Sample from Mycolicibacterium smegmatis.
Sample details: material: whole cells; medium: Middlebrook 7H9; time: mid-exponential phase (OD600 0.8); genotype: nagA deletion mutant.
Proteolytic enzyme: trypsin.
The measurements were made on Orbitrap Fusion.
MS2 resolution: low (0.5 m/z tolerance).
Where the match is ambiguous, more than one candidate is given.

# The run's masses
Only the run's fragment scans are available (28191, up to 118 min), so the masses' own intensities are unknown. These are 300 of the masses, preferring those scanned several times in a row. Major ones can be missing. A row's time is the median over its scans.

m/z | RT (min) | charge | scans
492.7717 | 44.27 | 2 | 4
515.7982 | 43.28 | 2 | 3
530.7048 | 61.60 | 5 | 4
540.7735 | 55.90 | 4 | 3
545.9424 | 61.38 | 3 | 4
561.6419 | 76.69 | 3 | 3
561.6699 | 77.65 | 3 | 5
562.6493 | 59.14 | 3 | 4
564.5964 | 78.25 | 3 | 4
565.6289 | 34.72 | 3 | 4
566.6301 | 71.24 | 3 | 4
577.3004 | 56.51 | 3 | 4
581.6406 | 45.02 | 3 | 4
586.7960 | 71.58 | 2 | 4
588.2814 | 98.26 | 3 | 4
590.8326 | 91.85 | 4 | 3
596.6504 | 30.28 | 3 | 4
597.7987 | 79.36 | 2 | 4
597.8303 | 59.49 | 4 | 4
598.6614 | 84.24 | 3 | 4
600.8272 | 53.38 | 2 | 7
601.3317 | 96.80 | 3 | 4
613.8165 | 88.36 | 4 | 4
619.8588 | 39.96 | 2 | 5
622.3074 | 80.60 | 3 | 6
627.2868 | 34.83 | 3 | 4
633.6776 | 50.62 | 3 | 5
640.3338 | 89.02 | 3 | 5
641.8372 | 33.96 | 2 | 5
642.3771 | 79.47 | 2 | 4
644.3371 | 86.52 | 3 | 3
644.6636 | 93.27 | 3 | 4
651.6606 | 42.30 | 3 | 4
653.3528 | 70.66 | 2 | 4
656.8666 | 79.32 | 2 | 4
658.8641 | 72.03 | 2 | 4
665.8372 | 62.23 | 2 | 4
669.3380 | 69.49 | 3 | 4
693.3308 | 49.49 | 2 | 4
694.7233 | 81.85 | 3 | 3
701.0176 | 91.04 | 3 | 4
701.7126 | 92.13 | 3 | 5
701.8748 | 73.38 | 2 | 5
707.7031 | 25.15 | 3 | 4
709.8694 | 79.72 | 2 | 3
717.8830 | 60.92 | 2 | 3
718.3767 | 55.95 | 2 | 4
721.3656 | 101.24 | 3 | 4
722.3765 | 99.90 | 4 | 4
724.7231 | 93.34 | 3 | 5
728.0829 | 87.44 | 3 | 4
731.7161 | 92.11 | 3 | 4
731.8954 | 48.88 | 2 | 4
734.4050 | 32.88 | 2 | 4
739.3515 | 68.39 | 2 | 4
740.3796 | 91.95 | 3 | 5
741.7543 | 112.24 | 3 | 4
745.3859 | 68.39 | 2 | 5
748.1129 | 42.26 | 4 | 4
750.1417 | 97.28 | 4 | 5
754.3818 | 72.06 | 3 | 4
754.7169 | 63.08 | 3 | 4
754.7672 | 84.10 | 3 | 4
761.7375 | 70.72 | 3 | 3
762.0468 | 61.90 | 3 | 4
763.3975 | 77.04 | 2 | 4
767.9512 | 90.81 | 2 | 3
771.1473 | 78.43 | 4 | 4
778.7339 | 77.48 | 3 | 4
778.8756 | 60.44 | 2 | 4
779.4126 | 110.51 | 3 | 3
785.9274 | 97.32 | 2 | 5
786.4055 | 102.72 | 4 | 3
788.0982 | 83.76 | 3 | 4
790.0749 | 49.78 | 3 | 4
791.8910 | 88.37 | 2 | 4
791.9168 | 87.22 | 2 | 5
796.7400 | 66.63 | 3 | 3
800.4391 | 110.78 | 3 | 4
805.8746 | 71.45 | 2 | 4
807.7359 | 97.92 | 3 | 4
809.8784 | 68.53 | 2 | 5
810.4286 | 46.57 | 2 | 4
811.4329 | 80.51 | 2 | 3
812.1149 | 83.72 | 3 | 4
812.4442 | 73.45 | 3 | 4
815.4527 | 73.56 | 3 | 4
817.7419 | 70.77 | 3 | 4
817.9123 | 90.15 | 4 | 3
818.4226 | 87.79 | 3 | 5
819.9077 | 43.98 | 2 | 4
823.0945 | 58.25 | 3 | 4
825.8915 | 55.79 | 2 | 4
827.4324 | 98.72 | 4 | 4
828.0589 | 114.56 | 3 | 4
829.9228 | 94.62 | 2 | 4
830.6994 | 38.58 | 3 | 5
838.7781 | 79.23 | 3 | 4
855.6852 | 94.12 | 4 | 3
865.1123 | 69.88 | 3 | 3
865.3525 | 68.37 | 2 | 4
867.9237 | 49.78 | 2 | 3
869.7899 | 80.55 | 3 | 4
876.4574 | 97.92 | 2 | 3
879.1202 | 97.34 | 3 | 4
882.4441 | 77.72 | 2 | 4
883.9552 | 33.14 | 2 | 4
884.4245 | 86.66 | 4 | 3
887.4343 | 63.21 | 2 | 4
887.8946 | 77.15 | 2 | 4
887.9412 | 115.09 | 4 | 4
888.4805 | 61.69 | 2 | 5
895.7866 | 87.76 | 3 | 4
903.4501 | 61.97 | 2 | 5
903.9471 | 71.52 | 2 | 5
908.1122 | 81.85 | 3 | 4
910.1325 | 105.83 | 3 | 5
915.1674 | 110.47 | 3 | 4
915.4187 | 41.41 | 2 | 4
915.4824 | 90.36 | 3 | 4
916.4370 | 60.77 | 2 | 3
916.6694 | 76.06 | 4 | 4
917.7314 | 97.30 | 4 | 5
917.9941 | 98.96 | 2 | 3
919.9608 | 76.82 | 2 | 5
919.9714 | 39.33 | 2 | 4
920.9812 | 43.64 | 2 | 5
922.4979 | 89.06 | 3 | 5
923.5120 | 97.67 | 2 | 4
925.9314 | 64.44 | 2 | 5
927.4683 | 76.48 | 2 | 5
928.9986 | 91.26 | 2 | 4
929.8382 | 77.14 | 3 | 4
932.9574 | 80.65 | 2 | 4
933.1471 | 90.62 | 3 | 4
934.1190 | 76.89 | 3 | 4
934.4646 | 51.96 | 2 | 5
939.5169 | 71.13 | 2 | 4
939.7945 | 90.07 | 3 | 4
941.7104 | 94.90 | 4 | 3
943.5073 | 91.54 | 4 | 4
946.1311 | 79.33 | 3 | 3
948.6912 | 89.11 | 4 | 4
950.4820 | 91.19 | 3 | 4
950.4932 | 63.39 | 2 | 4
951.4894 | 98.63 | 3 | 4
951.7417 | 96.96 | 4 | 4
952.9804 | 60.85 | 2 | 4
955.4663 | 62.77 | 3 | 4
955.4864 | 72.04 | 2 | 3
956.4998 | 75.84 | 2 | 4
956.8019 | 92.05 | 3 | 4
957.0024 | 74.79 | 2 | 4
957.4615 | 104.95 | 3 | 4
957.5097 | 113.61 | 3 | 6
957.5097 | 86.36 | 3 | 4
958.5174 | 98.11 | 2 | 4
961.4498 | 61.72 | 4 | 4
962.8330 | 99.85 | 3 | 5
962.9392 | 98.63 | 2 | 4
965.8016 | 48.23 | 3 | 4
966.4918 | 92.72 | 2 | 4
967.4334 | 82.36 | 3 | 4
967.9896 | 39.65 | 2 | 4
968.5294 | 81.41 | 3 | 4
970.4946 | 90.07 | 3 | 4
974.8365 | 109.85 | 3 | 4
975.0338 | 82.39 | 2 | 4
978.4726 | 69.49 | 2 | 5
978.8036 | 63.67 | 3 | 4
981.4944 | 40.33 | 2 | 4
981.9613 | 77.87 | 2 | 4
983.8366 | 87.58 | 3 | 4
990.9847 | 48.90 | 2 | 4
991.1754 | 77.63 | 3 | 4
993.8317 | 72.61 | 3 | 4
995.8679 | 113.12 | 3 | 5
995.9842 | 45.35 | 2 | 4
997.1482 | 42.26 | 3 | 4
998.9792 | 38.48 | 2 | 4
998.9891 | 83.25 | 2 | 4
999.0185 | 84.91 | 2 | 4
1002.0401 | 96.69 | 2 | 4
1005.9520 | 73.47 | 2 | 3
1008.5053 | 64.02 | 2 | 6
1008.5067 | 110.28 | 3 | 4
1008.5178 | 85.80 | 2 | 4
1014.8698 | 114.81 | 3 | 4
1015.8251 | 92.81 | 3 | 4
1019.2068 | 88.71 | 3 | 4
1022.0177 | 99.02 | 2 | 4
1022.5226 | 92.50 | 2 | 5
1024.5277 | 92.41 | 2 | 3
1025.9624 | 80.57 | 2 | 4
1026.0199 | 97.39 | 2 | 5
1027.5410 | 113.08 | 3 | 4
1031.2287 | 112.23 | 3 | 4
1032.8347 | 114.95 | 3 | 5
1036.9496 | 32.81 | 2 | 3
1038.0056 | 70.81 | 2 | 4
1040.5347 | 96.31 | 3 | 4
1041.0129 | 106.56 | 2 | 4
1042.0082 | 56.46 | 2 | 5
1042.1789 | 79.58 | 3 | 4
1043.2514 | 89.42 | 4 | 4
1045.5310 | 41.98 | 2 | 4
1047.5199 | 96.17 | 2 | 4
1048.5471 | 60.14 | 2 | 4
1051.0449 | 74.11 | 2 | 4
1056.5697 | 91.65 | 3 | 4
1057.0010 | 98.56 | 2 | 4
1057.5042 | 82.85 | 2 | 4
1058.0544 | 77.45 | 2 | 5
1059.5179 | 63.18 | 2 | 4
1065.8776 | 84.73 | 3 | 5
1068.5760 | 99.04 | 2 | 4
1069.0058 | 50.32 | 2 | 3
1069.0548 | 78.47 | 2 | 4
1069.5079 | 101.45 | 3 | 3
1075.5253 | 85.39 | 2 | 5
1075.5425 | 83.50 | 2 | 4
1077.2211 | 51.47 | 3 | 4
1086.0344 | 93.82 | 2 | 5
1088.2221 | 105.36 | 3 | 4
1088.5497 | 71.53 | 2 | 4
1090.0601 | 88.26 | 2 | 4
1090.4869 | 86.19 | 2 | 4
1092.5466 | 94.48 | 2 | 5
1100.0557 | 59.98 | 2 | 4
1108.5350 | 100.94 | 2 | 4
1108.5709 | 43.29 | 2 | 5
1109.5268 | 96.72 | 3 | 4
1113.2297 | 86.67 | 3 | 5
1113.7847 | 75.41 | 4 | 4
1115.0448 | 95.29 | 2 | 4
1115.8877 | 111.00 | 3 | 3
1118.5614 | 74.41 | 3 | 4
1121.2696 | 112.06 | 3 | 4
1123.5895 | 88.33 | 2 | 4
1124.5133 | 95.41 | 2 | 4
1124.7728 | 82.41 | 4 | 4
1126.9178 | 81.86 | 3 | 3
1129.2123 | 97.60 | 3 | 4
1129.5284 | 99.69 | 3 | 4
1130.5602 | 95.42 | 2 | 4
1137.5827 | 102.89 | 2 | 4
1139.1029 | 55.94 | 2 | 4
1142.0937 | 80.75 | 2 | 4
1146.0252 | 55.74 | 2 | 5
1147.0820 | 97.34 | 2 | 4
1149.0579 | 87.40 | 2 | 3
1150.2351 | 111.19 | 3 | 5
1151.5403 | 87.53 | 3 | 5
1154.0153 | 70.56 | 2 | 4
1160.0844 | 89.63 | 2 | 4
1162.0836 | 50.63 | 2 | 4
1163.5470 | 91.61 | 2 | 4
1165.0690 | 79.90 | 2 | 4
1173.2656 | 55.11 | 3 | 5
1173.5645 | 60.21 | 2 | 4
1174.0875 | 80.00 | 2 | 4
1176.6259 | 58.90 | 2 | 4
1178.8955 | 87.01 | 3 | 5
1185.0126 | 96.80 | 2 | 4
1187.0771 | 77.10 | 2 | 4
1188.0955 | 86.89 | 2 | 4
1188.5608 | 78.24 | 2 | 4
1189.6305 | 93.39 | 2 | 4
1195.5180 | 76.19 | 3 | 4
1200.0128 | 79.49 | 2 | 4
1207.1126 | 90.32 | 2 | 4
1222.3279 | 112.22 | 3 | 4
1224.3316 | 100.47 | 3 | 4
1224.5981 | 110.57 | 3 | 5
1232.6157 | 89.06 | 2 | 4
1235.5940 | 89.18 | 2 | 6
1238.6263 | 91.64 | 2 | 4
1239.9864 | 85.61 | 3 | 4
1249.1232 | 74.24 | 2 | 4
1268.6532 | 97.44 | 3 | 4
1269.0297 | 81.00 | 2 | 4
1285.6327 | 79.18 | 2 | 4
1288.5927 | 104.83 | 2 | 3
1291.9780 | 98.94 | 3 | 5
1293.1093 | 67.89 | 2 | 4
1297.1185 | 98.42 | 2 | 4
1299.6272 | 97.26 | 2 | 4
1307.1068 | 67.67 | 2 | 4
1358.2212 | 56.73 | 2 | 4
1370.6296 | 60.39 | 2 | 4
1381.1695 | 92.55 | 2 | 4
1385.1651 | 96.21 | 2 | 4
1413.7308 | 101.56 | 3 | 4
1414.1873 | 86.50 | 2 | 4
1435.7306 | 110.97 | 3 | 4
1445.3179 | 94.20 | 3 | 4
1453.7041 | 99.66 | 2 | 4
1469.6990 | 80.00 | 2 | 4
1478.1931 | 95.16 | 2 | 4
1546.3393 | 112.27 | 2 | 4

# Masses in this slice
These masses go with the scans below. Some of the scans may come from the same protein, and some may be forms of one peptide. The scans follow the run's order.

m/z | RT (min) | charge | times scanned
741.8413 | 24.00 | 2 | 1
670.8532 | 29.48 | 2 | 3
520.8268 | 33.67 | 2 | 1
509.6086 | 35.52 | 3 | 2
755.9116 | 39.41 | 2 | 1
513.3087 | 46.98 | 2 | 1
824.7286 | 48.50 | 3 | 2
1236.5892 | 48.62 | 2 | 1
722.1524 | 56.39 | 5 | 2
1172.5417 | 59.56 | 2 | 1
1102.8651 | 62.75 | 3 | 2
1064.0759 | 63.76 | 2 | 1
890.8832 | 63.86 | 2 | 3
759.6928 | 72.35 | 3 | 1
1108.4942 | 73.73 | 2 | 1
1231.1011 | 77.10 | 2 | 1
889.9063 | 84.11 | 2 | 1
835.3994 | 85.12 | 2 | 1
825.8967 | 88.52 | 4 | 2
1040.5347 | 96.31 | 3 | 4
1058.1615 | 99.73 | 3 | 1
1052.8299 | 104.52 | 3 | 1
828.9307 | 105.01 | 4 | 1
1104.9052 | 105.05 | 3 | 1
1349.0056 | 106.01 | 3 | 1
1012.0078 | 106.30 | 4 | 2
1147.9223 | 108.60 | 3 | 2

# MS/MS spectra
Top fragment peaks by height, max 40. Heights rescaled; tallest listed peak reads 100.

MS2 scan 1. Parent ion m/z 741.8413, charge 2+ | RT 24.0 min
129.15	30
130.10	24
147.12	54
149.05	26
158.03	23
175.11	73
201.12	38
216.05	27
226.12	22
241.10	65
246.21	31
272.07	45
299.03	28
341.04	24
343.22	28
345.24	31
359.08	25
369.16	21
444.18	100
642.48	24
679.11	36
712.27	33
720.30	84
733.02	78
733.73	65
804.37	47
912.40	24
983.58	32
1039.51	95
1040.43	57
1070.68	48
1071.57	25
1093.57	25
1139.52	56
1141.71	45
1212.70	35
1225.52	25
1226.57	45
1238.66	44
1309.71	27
Peptide call: TRADC[+57.0215]AEFAASGAR, probability 0.90
Protein: proline dehydrogenase (MSMEI_4989, I7FRM7)
Interpreted peaks:
mz,ion
158.03,y1-NH3+
175.11,y1+
241.10,b2-NH3+
246.21,y2+
444.18,b4+
733.02,prec-H2O++
804.37,b7+
1039.51,y10+
1040.43,y10+ 13C
1093.57,b10+
1225.52,y12+

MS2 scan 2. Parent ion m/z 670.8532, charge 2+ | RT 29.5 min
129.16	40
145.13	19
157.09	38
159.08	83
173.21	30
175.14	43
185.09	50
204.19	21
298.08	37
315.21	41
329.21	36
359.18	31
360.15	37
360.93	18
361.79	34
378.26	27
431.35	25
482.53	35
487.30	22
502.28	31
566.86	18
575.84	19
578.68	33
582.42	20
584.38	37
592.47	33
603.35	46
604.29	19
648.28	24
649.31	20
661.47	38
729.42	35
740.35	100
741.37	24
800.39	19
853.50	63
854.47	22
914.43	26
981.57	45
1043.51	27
Peptide call: IALENAHTIC[+57.0215]AK, probability 0.99
Protein: proline dehydrogenase (MSMEI_4989, I7FRM7)
Interpreted peaks:
mz,ion
129.16,y1-H2O+
157.09,a2+
185.09,b2+
298.08,b3+
360.15,y3-H2O+
378.26,y3+
482.53,b9++
578.68,y10++
592.47,y5+
729.42,y6+
800.39,y7+
914.43,y8+
1043.51,y9+

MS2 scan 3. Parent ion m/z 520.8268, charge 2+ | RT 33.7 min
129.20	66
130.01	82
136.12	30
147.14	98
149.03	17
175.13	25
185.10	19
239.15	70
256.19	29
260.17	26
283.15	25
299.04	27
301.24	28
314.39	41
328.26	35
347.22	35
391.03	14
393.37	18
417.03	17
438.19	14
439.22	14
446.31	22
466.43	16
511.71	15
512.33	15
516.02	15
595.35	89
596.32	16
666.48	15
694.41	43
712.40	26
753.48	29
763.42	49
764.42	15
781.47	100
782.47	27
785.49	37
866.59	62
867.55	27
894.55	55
Peptide call: VRPLEVSLK, probability 0.99
Protein: proline dehydrogenase (MSMEI_4989, I7FRM7)
Interpreted peaks:
mz,ion
129.20,y1-H2O+
147.14,y1+
239.15,b2-NH3+
256.19,b2+
260.17,y2+
347.22,y3+
393.37,y7++
446.31,y4+
466.43,b4+
511.71,prec-H2O++
595.35,b5+
596.32,b5+ 13C
666.48,a6+
694.41,b6+
753.48,a7+
763.42,b7-H2O+
781.47,b7+
782.47,b7+ 13C
785.49,y7+
894.55,b8+

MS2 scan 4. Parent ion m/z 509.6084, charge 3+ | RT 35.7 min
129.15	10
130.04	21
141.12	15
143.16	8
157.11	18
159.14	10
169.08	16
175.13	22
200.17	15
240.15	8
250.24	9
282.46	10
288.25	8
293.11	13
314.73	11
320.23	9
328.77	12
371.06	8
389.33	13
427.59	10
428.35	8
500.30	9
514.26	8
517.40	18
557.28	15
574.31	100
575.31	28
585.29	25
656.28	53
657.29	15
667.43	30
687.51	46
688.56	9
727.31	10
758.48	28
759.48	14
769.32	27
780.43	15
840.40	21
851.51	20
Peptide call: M[+15.9949]THQAAIALGQTLR, probability 0.99
Protein: N5-carboxyaminoimidazole ribonucleotide synthase (purK, I7FHE6)
Interpreted peaks:
mz,ion
157.11,y1-H2O+
175.13,y1+
288.25,y2+
293.11,b5++
328.77,b6++
389.33,y3+
500.30,y4-NH3+
514.26,b4+
517.40,y4+
557.28,y5-NH3+ or a5+
574.31,y5+
575.31,y5+ 13C
585.29,b5+
656.28,b6+
657.29,b6+ 13C
687.51,y6+
688.56,y6+ 13C
758.48,y7+
759.48,y7+ 13C
769.32,b7+
840.40,b8+

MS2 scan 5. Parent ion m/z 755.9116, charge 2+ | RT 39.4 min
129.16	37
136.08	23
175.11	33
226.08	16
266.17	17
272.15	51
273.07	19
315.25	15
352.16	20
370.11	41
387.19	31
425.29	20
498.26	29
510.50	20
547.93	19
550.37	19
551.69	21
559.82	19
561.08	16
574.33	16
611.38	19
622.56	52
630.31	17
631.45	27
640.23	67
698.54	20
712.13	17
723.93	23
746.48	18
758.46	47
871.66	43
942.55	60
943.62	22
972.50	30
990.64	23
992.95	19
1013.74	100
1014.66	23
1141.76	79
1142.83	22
Relative to scan 4, this peptide measures about 15.99 Da lighter. The peaks in common include scan 4's y1+, y5+ and y7+. Shifted by that mass: scan 4's b4+ to 498.26, b6+ to 640.23.
Peptide call: MTHQAAIALGQTLR, probability 0.99
Protein: N5-carboxyaminoimidazole ribonucleotide synthase (purK, I7FHE6)
Interpreted peaks:
mz,ion
175.11,y1+
352.16,b3-H2O+
370.11,b3+
498.26,b4+
574.33,y5+
640.23,b6+
758.46,y7+
871.66,y8+
942.55,y9+
943.62,y9+ 13C
1013.74,y10+
1014.66,y10+ 13C
1141.76,y11+
1142.83,y11+ 13C

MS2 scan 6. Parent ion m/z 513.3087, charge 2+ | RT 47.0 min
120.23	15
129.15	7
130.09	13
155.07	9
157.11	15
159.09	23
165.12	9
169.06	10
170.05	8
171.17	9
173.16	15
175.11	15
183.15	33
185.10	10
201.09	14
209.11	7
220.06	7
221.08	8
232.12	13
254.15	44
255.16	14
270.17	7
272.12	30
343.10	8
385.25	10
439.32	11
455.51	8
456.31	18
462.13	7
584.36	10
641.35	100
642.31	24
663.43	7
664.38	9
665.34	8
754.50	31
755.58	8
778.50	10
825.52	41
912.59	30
Peptide call: LSALGQALPR, probability 0.99
Protein: proline dehydrogenase (MSMEI_4989, I7FRM7)
Interpreted peaks:
mz,ion
157.11,y1-H2O+
173.16,a2+
175.11,y1+
183.15,b2-H2O+
201.09,b2+
254.15,b3-H2O+ or y2-H2O+
272.12,b3+ or y2+
385.25,b4+ or y3+
439.32,y4-NH3+
456.31,y4+
584.36,y5+
641.35,y6+
642.31,y6+ 13C
754.50,y7+
755.58,y7+ 13C
825.52,y8+
912.59,y9+

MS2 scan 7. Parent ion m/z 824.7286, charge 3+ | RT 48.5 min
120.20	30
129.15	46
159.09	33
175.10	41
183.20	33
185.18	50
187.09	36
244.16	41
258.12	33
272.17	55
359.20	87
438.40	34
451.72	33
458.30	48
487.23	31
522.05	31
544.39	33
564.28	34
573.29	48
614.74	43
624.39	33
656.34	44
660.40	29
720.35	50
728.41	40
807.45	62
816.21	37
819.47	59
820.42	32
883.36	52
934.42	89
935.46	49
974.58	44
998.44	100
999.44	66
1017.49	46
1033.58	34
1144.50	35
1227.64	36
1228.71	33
Peptide call: KKGGEVEFVSADQVDYM[+15.9949]DVSPR, probability 0.99
Protein: DNA-directed RNA polymerase subunit beta (rpoB, P60281)
Interpreted peaks:
mz,ion
120.20,Imm-F
129.15,b2++
175.10,y1+
272.17,y2+
359.20,y3+
438.40,b8++
458.30,y4+
573.29,y5+
624.39,b12++
720.35,y6+
728.41,b7+
883.36,y7+
974.58,b9+
998.44,y8+
999.44,y8+ 13C

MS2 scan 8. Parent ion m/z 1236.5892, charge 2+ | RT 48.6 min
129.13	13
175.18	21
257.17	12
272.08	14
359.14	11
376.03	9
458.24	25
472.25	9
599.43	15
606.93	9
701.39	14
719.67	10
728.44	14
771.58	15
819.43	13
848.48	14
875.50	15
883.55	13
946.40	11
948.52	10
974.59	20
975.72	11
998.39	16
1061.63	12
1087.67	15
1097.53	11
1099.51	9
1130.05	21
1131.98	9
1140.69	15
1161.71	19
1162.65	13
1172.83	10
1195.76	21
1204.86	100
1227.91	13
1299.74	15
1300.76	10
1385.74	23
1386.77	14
Same neutral mass as scan 7, in a different charge state and at about the same time. Shared peaks include that scan's b7+, b9+, y1+, y2+, y3+, y4+, y7+ and y8+.
Peptide call: KKGGEVEFVSADQVDYM[+15.9949]DVSPR, probability 0.99
Protein: DNA-directed RNA polymerase subunit beta (rpoB, P60281)
Interpreted peaks:
mz,ion
175.18,y1+
257.17,b2+
272.08,y2+
359.14,y3+
458.24,y4+
472.25,a5+
599.43,b6+
728.44,b7+
875.50,b8+
883.55,y7+
974.59,b9+
975.72,b9+ 13C
998.39,y8+
1061.63,b10+
1097.53,y9+
1099.51,y20-H2O++
1172.83,y21++
1227.91,prec-H2O++

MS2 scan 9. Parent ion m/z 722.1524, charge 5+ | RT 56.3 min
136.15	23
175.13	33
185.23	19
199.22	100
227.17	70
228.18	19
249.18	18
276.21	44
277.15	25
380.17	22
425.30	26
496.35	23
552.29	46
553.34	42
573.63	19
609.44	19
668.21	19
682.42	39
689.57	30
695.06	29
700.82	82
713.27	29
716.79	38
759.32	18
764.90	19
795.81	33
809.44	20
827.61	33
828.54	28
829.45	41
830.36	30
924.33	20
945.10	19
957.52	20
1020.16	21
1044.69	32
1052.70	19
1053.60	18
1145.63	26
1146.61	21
Peptide call: ILVNELAM[+15.9949]RPHNSGHWTM[+15.9949]DGAVTSQFEQHLR, probability 0.90
Protein: N5-carboxyaminoimidazole ribonucleotide synthase (purK, I7FHE6)
Interpreted peaks:
mz,ion
175.13,y1+
199.22,a2+
227.17,b2+
425.30,y3+
552.29,b5-NH3+
553.34,y4+
682.42,y5+ or b6+
764.90,b20+++
829.45,y6+
957.52,y7+
1044.69,y8+
1145.63,y9+

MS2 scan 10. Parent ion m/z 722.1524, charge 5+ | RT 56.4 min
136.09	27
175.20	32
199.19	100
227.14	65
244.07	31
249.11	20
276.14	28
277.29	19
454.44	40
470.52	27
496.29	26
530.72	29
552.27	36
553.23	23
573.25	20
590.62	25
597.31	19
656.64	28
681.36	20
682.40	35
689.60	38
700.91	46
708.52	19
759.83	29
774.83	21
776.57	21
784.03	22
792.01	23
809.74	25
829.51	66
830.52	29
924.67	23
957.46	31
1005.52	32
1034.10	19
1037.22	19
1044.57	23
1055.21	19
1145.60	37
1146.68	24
Same precursor as scan 9 and at about the same time. Recurring here: that scan's b2+, y1+, y6+, y7+, y8+ and y9+.
Peptide call: ILVNELAM[+15.9949]RPHNSGHWTM[+15.9949]DGAVTSQFEQHLR, probability 0.90
Protein: N5-carboxyaminoimidazole ribonucleotide synthase (purK, I7FHE6)
Interpreted peaks:
mz,ion
175.20,y1+
199.19,a2+
227.14,b2+
682.40,y5+ or b6+
774.83,b14++
829.51,y6+
830.52,y6+ 13C
957.46,y7+
1044.57,y8+
1145.60,y9+

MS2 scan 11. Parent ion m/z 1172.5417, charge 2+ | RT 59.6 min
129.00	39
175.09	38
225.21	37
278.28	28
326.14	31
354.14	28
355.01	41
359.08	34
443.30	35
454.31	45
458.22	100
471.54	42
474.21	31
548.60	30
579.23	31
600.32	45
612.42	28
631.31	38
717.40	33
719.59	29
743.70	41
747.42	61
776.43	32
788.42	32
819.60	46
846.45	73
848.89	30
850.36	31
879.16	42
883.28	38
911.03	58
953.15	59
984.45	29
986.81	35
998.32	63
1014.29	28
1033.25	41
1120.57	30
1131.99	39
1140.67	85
Compared with scan 8, this peptide measures about 128.09 Da lighter. Shared peaks include scan 8's y1+, y3+, y4+, y7+ and y8+. Moved by the same mass: scan 8's b7+ to 600.32 (b6+ here), b8+ to 747.42 (b7+ here), b9+ to 846.45 (b8+ here).
Peptide call: KGGEVEFVSADQVDYM[+15.9949]DVSPR, probability 0.99
Protein: DNA-directed RNA polymerase subunit beta (rpoB, P60281)
Interpreted peaks:
mz,ion
175.09,y1+
354.14,b4-H2O+
359.08,y3+
458.22,y4+
600.32,b6+
719.59,a7+
747.42,b7+
846.45,b8+
883.28,y7+
984.45,b18-H2O++
998.32,y8+

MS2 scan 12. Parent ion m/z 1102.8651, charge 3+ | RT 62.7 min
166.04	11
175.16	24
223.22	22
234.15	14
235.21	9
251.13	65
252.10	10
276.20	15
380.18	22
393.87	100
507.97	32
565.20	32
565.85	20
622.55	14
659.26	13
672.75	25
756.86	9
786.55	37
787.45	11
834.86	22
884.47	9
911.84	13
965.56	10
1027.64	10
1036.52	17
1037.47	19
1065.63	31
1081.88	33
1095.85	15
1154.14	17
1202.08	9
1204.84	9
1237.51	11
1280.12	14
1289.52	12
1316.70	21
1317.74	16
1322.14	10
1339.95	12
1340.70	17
Peptide call: LHEGQTSM[+15.9949]TVPGGVEVPVEVDDIDHFGNRR, probability 0.90
Protein: DNA-directed RNA polymerase subunit beta (rpoB, P60281)
Interpreted peaks:
mz,ion
166.04,y2++
175.16,y1+
223.22,a2+ or y3++
251.13,b2+
380.18,b3+
393.87,y6++
507.97,y8++
565.20,b5+
786.55,y6+ or y13++
834.86,y14++
884.47,y15++ or y7-NH3+
1065.63,y29+++
1237.51,b12-NH3+

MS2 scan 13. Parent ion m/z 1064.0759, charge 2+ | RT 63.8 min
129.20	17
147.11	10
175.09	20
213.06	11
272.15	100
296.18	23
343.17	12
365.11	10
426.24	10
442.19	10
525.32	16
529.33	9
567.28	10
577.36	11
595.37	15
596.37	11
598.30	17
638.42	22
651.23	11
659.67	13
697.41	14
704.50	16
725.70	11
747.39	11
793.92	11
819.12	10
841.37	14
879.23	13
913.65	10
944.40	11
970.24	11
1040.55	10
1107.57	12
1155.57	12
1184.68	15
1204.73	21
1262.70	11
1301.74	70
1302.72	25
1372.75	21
Peptide call: LVADGVTVAPPPEALVHAQDK, probability 0.90
Protein: N5-carboxyaminoimidazole ribonucleotide synthase (purK, I7FHE6)
Interpreted peaks:
mz,ion
129.20,y1-H2O+
147.11,y1+
213.06,b2+
598.30,y5+
638.42,b7-H2O+
697.41,y6+
913.65,y18-H2O++
1107.57,y10+
1204.73,y11+
1301.74,y12+
1302.72,y12+ 13C
1372.75,y13+

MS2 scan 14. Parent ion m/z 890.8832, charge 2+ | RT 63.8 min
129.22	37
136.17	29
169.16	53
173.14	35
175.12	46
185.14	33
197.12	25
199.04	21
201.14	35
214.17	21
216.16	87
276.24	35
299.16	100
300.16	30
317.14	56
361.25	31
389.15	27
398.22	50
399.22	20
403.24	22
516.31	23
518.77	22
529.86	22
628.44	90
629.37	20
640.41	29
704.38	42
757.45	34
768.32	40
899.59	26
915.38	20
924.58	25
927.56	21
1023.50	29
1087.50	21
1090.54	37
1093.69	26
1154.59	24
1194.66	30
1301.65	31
Peptide call: SQTVFMGDFPM[+15.9949]M[+15.9949]TEK, probability 0.90
Protein: DNA-directed RNA polymerase subunit beta (rpoB, P60281)
Interpreted peaks:
mz,ion
129.22,y1-H2O+
199.04,b2-NH3+
216.16,b2+
276.24,y2+
299.16,b3-H2O+
317.14,b3+
398.22,b4-H2O+
768.32,y6+
915.38,y7+
1087.50,y9+
1093.69,b10-NH3+

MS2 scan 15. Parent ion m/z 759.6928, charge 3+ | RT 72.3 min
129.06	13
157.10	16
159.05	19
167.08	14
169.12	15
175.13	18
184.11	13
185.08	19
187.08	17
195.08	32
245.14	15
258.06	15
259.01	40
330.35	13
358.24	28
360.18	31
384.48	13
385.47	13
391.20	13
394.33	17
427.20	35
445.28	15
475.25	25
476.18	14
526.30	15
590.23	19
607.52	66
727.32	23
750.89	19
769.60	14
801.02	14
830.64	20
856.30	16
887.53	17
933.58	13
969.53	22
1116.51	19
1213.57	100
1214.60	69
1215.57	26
Peptide call: QM[+15.9949]VSVATAM[+15.9949]IPFLEHDDANR, probability 0.90
Protein: DNA-directed RNA polymerase subunit beta (rpoB, P60281)
Interpreted peaks:
mz,ion
157.10,y1-H2O+
175.13,y1+
258.06,b2-H2O+
259.01,b2-NH3+
360.18,y3+
445.28,b4-NH3+
475.25,y4+
590.23,y5+
607.52,y10++
727.32,y6+
856.30,y7+
969.53,y8+
1116.51,y9+
1213.57,y10+
1214.60,y10+ 13C

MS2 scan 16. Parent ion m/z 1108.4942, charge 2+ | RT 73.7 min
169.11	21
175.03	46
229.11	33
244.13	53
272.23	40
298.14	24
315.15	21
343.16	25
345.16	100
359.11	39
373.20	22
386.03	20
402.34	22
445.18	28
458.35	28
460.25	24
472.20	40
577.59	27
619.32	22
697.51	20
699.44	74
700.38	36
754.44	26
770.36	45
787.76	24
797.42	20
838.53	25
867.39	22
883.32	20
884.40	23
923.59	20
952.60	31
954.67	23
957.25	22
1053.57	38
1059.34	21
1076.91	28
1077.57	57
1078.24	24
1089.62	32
Compared with scan 11, the neutral mass is about 128.09 Da lighter. The peaks in common include scan 11's y1+, y3+, y4+ and y7+. Shifted by that mass: that scan's b6+ to 472.20 (b5+ here), b7+ to 619.32 (b6+ here).
Peptide call: GGEVEFVSADQVDYM[+15.9949]DVSPR, probability 0.90
Protein: DNA-directed RNA polymerase subunit beta (rpoB, P60281)
Interpreted peaks:
mz,ion
175.03,y1+
244.13,b3+
272.23,y2+
315.15,a4+
343.16,b4+
359.11,y3+
458.35,y4+
472.20,b5+
619.32,b6+
697.51,y12-H2O++
883.32,y7+

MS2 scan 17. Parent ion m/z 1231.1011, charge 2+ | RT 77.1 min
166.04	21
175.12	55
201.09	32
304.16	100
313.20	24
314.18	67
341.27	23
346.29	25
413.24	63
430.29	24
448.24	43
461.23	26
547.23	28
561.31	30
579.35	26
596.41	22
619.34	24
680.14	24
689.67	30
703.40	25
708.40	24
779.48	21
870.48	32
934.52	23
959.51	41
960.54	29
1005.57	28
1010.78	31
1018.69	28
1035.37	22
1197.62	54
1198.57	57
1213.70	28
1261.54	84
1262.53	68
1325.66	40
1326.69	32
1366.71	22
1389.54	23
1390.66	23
Peptide call: AEIVVM[+15.9949]SNVLGAPETPAM[+15.9949]SLDER, probability 0.99
Protein: N5-carboxyaminoimidazole ribonucleotide synthase (purK, I7FHE6)
Interpreted peaks:
mz,ion
175.12,y1+
201.09,b2+
304.16,y2+
314.18,b3+
413.24,b4+
619.34,y5+
934.52,y8+
959.51,b9+
960.54,b9+ 13C
1035.37,y9+
1261.54,y11+
1262.53,y11+ 13C
1389.54,y13+
1390.66,y13+ 13C

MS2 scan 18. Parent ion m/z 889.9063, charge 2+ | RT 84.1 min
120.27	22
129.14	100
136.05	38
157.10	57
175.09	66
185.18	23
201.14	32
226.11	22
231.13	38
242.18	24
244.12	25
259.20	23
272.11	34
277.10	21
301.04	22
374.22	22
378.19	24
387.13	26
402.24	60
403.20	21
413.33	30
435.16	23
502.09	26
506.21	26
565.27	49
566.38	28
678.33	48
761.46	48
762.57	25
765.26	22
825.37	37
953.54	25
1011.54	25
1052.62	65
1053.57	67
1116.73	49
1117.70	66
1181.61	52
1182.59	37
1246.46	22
Peptide call: GVDDFEYQM[+15.9949]LYNIR, probability 0.99
Protein: proline dehydrogenase (MSMEI_4989, I7FRM7)
Interpreted peaks:
mz,ion
129.14,a2+
136.05,Imm-Y
157.10,b2+
175.09,y1+
244.12,a3+
272.11,b3+
387.13,b4+
402.24,y3+
403.20,y3+ 13C
506.21,a5+
565.27,y4+
678.33,y5+
825.37,y6+
953.54,y7+

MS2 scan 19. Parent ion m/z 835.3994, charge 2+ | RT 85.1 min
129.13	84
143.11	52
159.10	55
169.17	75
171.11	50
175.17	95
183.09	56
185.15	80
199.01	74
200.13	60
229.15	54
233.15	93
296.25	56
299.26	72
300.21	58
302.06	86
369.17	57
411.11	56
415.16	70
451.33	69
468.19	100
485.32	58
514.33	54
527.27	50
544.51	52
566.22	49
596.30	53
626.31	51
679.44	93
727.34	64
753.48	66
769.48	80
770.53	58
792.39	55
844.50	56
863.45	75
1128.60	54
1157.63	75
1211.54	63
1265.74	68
Peptide call: DTTSGTDEALLDIYR, probability 0.99
Protein: DNA-directed RNA polymerase subunit beta (rpoB, P60281)
Interpreted peaks:
mz,ion
175.17,y1+
451.33,y3+
566.22,y4+
679.44,y5+
727.34,y13++
792.39,y6+
863.45,y7+
1265.74,y11+

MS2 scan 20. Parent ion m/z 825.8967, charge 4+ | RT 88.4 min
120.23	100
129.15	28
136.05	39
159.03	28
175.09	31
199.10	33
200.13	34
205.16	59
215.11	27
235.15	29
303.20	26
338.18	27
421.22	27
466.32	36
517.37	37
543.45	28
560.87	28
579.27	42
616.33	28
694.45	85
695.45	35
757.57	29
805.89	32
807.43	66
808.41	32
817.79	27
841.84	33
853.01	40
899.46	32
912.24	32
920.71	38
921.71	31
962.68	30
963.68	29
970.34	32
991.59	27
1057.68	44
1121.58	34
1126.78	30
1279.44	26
Peptide call: FGFSEIM[+15.9949]M[+15.9949]GTLEKDTTSGTDEALLDIYRK, probability 0.90
Protein: DNA-directed RNA polymerase subunit beta (rpoB, P60281)
Interpreted peaks:
mz,ion
120.23,Imm-F
129.15,y1-H2O+
136.05,Imm-Y
205.16,b2+
303.20,y2+
421.22,b4-H2O+
466.32,y3+
560.87,y9++
579.27,y4+
694.45,y5+
695.45,y5+ 13C
807.43,y6+
808.41,y6+ 13C
841.84,y15++
899.46,y16++
912.24,y24+++
920.71,y7+
991.59,y8+

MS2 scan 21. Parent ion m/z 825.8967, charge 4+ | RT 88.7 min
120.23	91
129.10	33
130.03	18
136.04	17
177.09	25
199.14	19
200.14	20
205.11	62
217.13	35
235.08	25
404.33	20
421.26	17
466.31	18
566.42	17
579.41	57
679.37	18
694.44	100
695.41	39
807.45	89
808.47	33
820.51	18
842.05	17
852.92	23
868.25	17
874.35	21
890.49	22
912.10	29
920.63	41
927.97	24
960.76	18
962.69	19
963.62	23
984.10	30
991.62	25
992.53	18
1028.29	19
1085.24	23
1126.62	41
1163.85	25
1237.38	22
The same precursor as scan 20 and at about the same time. Shared peaks include that scan's y3+, y4+, y5+, y6+, y7+, y8+, y15++ and y24+++.
Peptide call: FGFSEIM[+15.9949]M[+15.9949]GTLEKDTTSGTDEALLDIYRK, probability 0.99
Protein: DNA-directed RNA polymerase subunit beta (rpoB, P60281)
Interpreted peaks:
mz,ion
120.23,Imm-F
129.10,y1-H2O+
136.04,Imm-Y
177.09,a2+
205.11,b2+
404.33,y6++
421.26,b4-H2O+
466.31,y3+
579.41,y4+
694.44,y5+
695.41,y5+ 13C
807.45,y6+
808.47,y6+ 13C
842.05,y15++
874.35,y23+++
890.49,y16-H2O++
912.10,y24+++
920.63,y7+
963.62,y17++
984.10,y26+++
991.62,y8+
992.53,y8+ 13C
1028.29,y18++
1163.85,y21++
1237.38,y22++

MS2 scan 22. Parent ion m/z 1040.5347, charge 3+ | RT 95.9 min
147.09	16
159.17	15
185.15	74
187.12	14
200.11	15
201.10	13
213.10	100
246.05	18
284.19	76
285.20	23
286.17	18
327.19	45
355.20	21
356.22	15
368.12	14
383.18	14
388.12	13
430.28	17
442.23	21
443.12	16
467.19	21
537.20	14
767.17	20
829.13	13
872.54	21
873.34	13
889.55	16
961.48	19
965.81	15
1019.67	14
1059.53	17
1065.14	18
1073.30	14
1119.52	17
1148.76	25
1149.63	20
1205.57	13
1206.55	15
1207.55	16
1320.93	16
Peptide call: VLAVDPNDPAAQVSPDIVLGSHTDYDALVK, probability 0.90
Protein: N5-carboxyaminoimidazole ribonucleotide synthase (purK, I7FHE6)
Interpreted peaks:
mz,ion
147.09,y1+
185.15,a2+
213.10,b2+
246.05,y2+
284.19,b3+
383.18,b4+
430.28,y4+
1148.76,y22++
1205.57,y11+
1206.55,b24++ or y23++

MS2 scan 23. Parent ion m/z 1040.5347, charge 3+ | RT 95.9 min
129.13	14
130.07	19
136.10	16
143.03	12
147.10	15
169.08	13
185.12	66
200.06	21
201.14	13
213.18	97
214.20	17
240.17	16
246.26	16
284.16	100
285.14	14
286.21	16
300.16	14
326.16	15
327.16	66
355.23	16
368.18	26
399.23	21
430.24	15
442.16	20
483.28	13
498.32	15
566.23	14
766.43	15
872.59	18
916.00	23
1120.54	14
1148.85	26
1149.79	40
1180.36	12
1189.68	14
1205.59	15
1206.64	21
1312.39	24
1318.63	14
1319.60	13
Same precursor as scan 22 and at about the same time. Shared peaks include scan 22's b2+, b3+, y1+, y2+, y4+, y11+ and y22++.
Peptide call: VLAVDPNDPAAQVSPDIVLGSHTDYDALVK, probability 0.90
Protein: N5-carboxyaminoimidazole ribonucleotide synthase (purK, I7FHE6)
Interpreted peaks:
mz,ion
129.13,y1-H2O+
130.07,y1-NH3+
136.10,Imm-Y
147.10,y1+
185.12,a2+
213.18,b2+
246.26,y2+
284.16,b3+
430.24,y4+
498.32,b5+
1148.85,y22++
1205.59,y11+
1318.63,y12+
1319.60,y12+ 13C

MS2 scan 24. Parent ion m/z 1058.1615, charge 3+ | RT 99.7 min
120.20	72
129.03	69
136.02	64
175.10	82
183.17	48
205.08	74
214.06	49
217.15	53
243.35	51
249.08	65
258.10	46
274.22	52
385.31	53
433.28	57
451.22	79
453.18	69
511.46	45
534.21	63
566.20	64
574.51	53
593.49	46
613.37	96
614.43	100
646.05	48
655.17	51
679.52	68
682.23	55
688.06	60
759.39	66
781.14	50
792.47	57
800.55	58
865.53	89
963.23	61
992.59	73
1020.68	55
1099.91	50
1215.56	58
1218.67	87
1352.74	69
Compared with scan 20, the neutral mass is about 128.10 Da lighter. Shared peaks include that scan's b2+. Shifted by that mass: scan 20's y2+ to 175.10 (y1+ here), y4+ to 451.22 (y3+ here), y5+ to 566.20 (y4+ here), y6+ to 679.52 (y5+ here), y7+ to 792.47 (y6+ here).
Peptide call: FGFSEIM[+15.9949]M[+15.9949]GTLEKDTTSGTDEALLDIYR, probability 0.90
Protein: DNA-directed RNA polymerase subunit beta (rpoB, P60281)
Interpreted peaks:
mz,ion
120.20,Imm-F
136.02,Imm-Y
175.10,y1+
205.08,b2+
433.28,y3-H2O+
451.22,y3+
566.20,y4+
679.52,y5+
792.47,y6+
992.59,y8+
1020.68,y18++
1099.91,y20++
1352.74,y12+

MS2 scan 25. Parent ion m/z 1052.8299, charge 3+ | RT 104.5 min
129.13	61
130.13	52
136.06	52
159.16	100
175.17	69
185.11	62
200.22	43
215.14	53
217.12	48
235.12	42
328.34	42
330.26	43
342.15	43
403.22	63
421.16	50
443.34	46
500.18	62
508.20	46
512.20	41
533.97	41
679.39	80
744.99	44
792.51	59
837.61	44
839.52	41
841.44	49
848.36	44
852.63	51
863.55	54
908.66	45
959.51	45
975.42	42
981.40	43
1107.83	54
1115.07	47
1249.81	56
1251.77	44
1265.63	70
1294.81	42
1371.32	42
Peptide call: FGFSEIM[+15.9949]MGTLEKDTTSGTDEALLDIYR, probability 0.45; alternatively FGFSEIMM[+15.9949]GTLEKDTTSGTDEALLDIYR, probability 0.45
Protein: DNA-directed RNA polymerase subunit beta (rpoB, P60281)
Interpreted peaks, assuming the first:
mz,ion
136.06,Imm-Y
175.17,y1+
679.39,y5+
792.51,y6+
852.63,b15++
863.55,y7+
959.51,b8+
975.42,b18++
1265.63,y11+

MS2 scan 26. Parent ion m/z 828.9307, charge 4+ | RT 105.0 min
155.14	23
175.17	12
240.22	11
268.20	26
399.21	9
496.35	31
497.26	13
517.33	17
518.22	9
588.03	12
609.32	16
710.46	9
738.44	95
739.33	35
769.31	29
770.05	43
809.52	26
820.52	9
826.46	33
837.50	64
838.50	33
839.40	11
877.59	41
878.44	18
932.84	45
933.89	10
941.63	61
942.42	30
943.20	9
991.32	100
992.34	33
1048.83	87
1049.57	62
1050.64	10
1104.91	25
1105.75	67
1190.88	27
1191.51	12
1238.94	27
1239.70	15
Peptide call: LREPLEVPGLLDVQTDSFEWLVGSDRWR, probability 0.99
Protein: DNA-directed RNA polymerase subunit beta (rpoB, P60281)
Interpreted peaks:
mz,ion
175.17,y1+
399.21,b3+
496.35,b4+
497.26,b4+ 13C
517.33,y3+
588.03,y9++
609.32,b5+ or b11++
710.46,a6+
738.44,b6+
739.33,b6+ 13C
809.52,a7+
820.52,b7-NH3+
826.46,y21+++
837.50,b7+
838.50,b7+ 13C
877.59,y14++
941.63,y15++
991.32,y16++
1048.83,y17++
1104.91,y18++
1238.94,y21++

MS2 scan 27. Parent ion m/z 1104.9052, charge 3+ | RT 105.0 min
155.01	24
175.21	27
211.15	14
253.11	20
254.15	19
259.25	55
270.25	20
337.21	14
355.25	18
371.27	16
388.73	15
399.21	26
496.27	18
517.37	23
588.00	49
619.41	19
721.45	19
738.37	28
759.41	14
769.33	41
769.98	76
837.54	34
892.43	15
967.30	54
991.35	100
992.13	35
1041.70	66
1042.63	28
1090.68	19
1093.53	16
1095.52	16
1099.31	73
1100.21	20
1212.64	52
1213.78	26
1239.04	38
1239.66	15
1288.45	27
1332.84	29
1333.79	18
Same neutral mass as scan 26, in a different charge state and at about the same time. Shared peaks include that scan's b3+, b6+, b7+, y1+, y3+, y9++, y16++ and y21++.
Peptide call: LREPLEVPGLLDVQTDSFEWLVGSDRWR, probability 0.90
Protein: DNA-directed RNA polymerase subunit beta (rpoB, P60281)
Interpreted peaks:
mz,ion
175.21,y1+
259.25,y3++
270.25,b2+
371.27,a3+
388.73,y6++
399.21,b3+
496.27,b4+ or b9++
517.37,y3+
588.00,y9++
721.45,b6-NH3+
738.37,b6+
759.41,y6-NH3+
837.54,b7+
991.35,y16++
1099.31,prec-H2O+++
1239.04,y21++
1288.45,y22++
1332.84,b12+
1333.79,b12+ 13C

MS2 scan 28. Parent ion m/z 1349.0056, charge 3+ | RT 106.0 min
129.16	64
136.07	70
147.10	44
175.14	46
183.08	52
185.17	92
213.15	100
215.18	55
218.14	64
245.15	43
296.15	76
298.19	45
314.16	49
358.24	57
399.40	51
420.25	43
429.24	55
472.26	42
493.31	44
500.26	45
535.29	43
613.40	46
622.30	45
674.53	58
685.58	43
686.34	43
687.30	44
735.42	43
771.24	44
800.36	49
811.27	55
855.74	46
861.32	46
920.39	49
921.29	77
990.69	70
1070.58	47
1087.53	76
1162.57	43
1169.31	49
Peptide call: LVTIDYLGEDTTSKEDADNTVAAYLALLEGLKSDSDAK, probability 0.60
Protein: proline dehydrogenase (MSMEI_4989, I7FRM7), if the peptide is right
Interpreted peaks:
mz,ion
129.16,y1-H2O+
136.07,Imm-Y
147.10,y1+
185.17,a2+
213.15,b2+
218.14,y2+
314.16,b3+
420.25,y4+
535.29,y5+
622.30,y6+
920.39,y9+
1162.57,y11+

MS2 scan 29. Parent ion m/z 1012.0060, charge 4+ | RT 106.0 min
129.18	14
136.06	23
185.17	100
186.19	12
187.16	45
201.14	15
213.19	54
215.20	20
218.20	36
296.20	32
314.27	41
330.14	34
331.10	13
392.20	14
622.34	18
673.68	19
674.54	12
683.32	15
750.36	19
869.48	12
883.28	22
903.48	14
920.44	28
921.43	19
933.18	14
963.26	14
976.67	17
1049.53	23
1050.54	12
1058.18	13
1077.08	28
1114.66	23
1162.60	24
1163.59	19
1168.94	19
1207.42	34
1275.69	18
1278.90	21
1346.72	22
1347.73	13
Peptide call: LVTIDYLGEDTTSKEDADNTVAAYLALLEGLKSDSDAK, probability 0.90
Protein: proline dehydrogenase (MSMEI_4989, I7FRM7)
Interpreted peaks:
mz,ion
129.18,y1-H2O+
136.06,Imm-Y
185.17,a2+
201.14,y2-NH3+
213.19,b2+
218.20,y2+
296.20,b3-H2O+
314.27,b3+
622.34,y6+
750.36,y7+
883.28,y17++
903.48,y9-NH3+
920.44,y9+
921.43,y9+ 13C
1049.53,y10+
1050.54,y10+ 13C
1162.60,y11+
1163.59,y11+ 13C
1168.94,y33+++
1275.69,y12+
1346.72,y13+
1347.73,y13+ 13C

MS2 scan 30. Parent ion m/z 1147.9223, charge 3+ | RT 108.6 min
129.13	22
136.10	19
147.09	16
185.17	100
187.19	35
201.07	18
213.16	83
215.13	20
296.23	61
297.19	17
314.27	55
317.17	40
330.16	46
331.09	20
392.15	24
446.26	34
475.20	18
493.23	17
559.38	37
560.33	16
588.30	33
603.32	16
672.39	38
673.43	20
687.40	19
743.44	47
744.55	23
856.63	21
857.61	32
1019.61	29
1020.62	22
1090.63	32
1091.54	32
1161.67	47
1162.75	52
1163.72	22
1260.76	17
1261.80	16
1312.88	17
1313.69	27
Relative to scan 29, the neutral mass is about 603.25 Da lighter. Shared peaks include that scan's b2+ and b3+. Moved by the same mass: that scan's y7+ to 147.09 (y1+ here), y9+ to 317.17 (y3+ here), y10+ to 446.26 (y4+ here), y11+ to 559.38 (y5+ here), y12+ to 672.39 (y6+ here).
Peptide call: LVTIDYLGEDTTSKEDADNTVAAYLALLEGLK, probability 0.90
Protein: proline dehydrogenase (MSMEI_4989, I7FRM7)
Interpreted peaks:
mz,ion
129.13,y1-H2O+
136.10,Imm-Y
147.09,y1+
185.17,a2+
213.16,b2+
296.23,b3-H2O+
314.27,b3+
317.17,y3+
446.26,y4+
559.38,y5+
560.33,y5+ 13C
672.39,y6+
673.43,y6+ 13C
687.40,b6-H2O+
743.44,y7+
744.55,y7+ 13C
856.63,y8+
1019.61,y9+
1020.62,y9+ 13C
1090.63,y10+
1091.54,b20++
1161.67,y11+
1260.76,y12+
1261.80,y12+ 13C
1312.88,y25++

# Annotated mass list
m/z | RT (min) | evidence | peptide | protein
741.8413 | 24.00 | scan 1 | TRADC[+57.0215]AEFAASGAR | proline dehydrogenase (I7FRM7)
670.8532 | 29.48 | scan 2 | IALENAHTIC[+57.0215]AK | proline dehydrogenase (I7FRM7)
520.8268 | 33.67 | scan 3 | VRPLEVSLK | proline dehydrogenase (I7FRM7)
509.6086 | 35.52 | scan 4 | M[+15.9949]THQAAIALGQTLR | purK
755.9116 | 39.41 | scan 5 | MTHQAAIALGQTLR | purK
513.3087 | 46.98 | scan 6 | LSALGQALPR | proline dehydrogenase (I7FRM7)
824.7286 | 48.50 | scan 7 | KKGGEVEFVSADQVDYM[+15.9949]DVSPR | rpoB
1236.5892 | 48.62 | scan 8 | KKGGEVEFVSADQVDYM[+15.9949]DVSPR | rpoB
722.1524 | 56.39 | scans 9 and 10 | ILVNELAM[+15.9949]RPHNSGHWTM[+15.9949]DGAVTSQFEQHLR | purK
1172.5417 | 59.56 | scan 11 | KGGEVEFVSADQVDYM[+15.9949]DVSPR | rpoB
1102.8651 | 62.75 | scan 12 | LHEGQTSM[+15.9949]TVPGGVEVPVEVDDIDHFGNRR | rpoB
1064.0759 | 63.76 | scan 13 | LVADGVTVAPPPEALVHAQDK | purK
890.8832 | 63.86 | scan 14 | SQTVFMGDFPM[+15.9949]M[+15.9949]TEK | rpoB
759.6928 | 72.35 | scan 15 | QM[+15.9949]VSVATAM[+15.9949]IPFLEHDDANR | rpoB
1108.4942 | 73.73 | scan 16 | GGEVEFVSADQVDYM[+15.9949]DVSPR | rpoB
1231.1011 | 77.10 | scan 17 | AEIVVM[+15.9949]SNVLGAPETPAM[+15.9949]SLDER | purK
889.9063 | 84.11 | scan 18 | GVDDFEYQM[+15.9949]LYNIR | proline dehydrogenase (I7FRM7)
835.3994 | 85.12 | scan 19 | DTTSGTDEALLDIYR | rpoB
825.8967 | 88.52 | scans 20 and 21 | FGFSEIM[+15.9949]M[+15.9949]GTLEKDTTSGTDEALLDIYRK | rpoB
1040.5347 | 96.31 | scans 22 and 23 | VLAVDPNDPAAQVSPDIVLGSHTDYDALVK | purK
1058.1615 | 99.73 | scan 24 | FGFSEIM[+15.9949]M[+15.9949]GTLEKDTTSGTDEALLDIYR | rpoB
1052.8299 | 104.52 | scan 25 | FGFSEIM[+15.9949]MGTLEKDTTSGTDEALLDIYR (site uncertain) | rpoB
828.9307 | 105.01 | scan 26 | LREPLEVPGLLDVQTDSFEWLVGSDRWR | rpoB
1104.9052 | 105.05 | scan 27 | LREPLEVPGLLDVQTDSFEWLVGSDRWR | rpoB
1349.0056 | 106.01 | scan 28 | LVTIDYLGEDTTSKEDADNTVAAYLALLEGLKSDSDAK (uncertain) | proline dehydrogenase (I7FRM7), if the peptide is right
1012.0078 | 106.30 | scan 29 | LVTIDYLGEDTTSKEDADNTVAAYLALLEGLKSDSDAK | proline dehydrogenase (I7FRM7)
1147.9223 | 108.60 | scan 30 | LVTIDYLGEDTTSKEDADNTVAAYLALLEGLK | proline dehydrogenase (I7FRM7)

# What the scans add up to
- Scans 1, 2, 3, 6, 18, 29 and 30: 7 peptides of proline dehydrogenase (MSMEI_4989, I7FRM7). These scans cover residues 60-116, 121-132, 178-191 and 254-267 of its 317 residues. Scan 28 may belong here too.
- Scans 4, 5, 9, 10, 13, 17, 22 and 23: 5 peptides of N5-carboxyaminoimidazole ribonucleotide synthase (purK, I7FHE6). These scans cover residues 29-72, 95-115, 275-305 and 319-341 of its 411 residues.
- Scans 7, 8, 11, 12, 14, 15, 16, 19, 20, 21, 24, 25, 26 and 27: 10 peptides of DNA-directed RNA polymerase subunit beta (rpoB, P60281). These scans cover residues 35-62, 140-154, 243-271, 339-368 and 554-595 of its 1169 residues.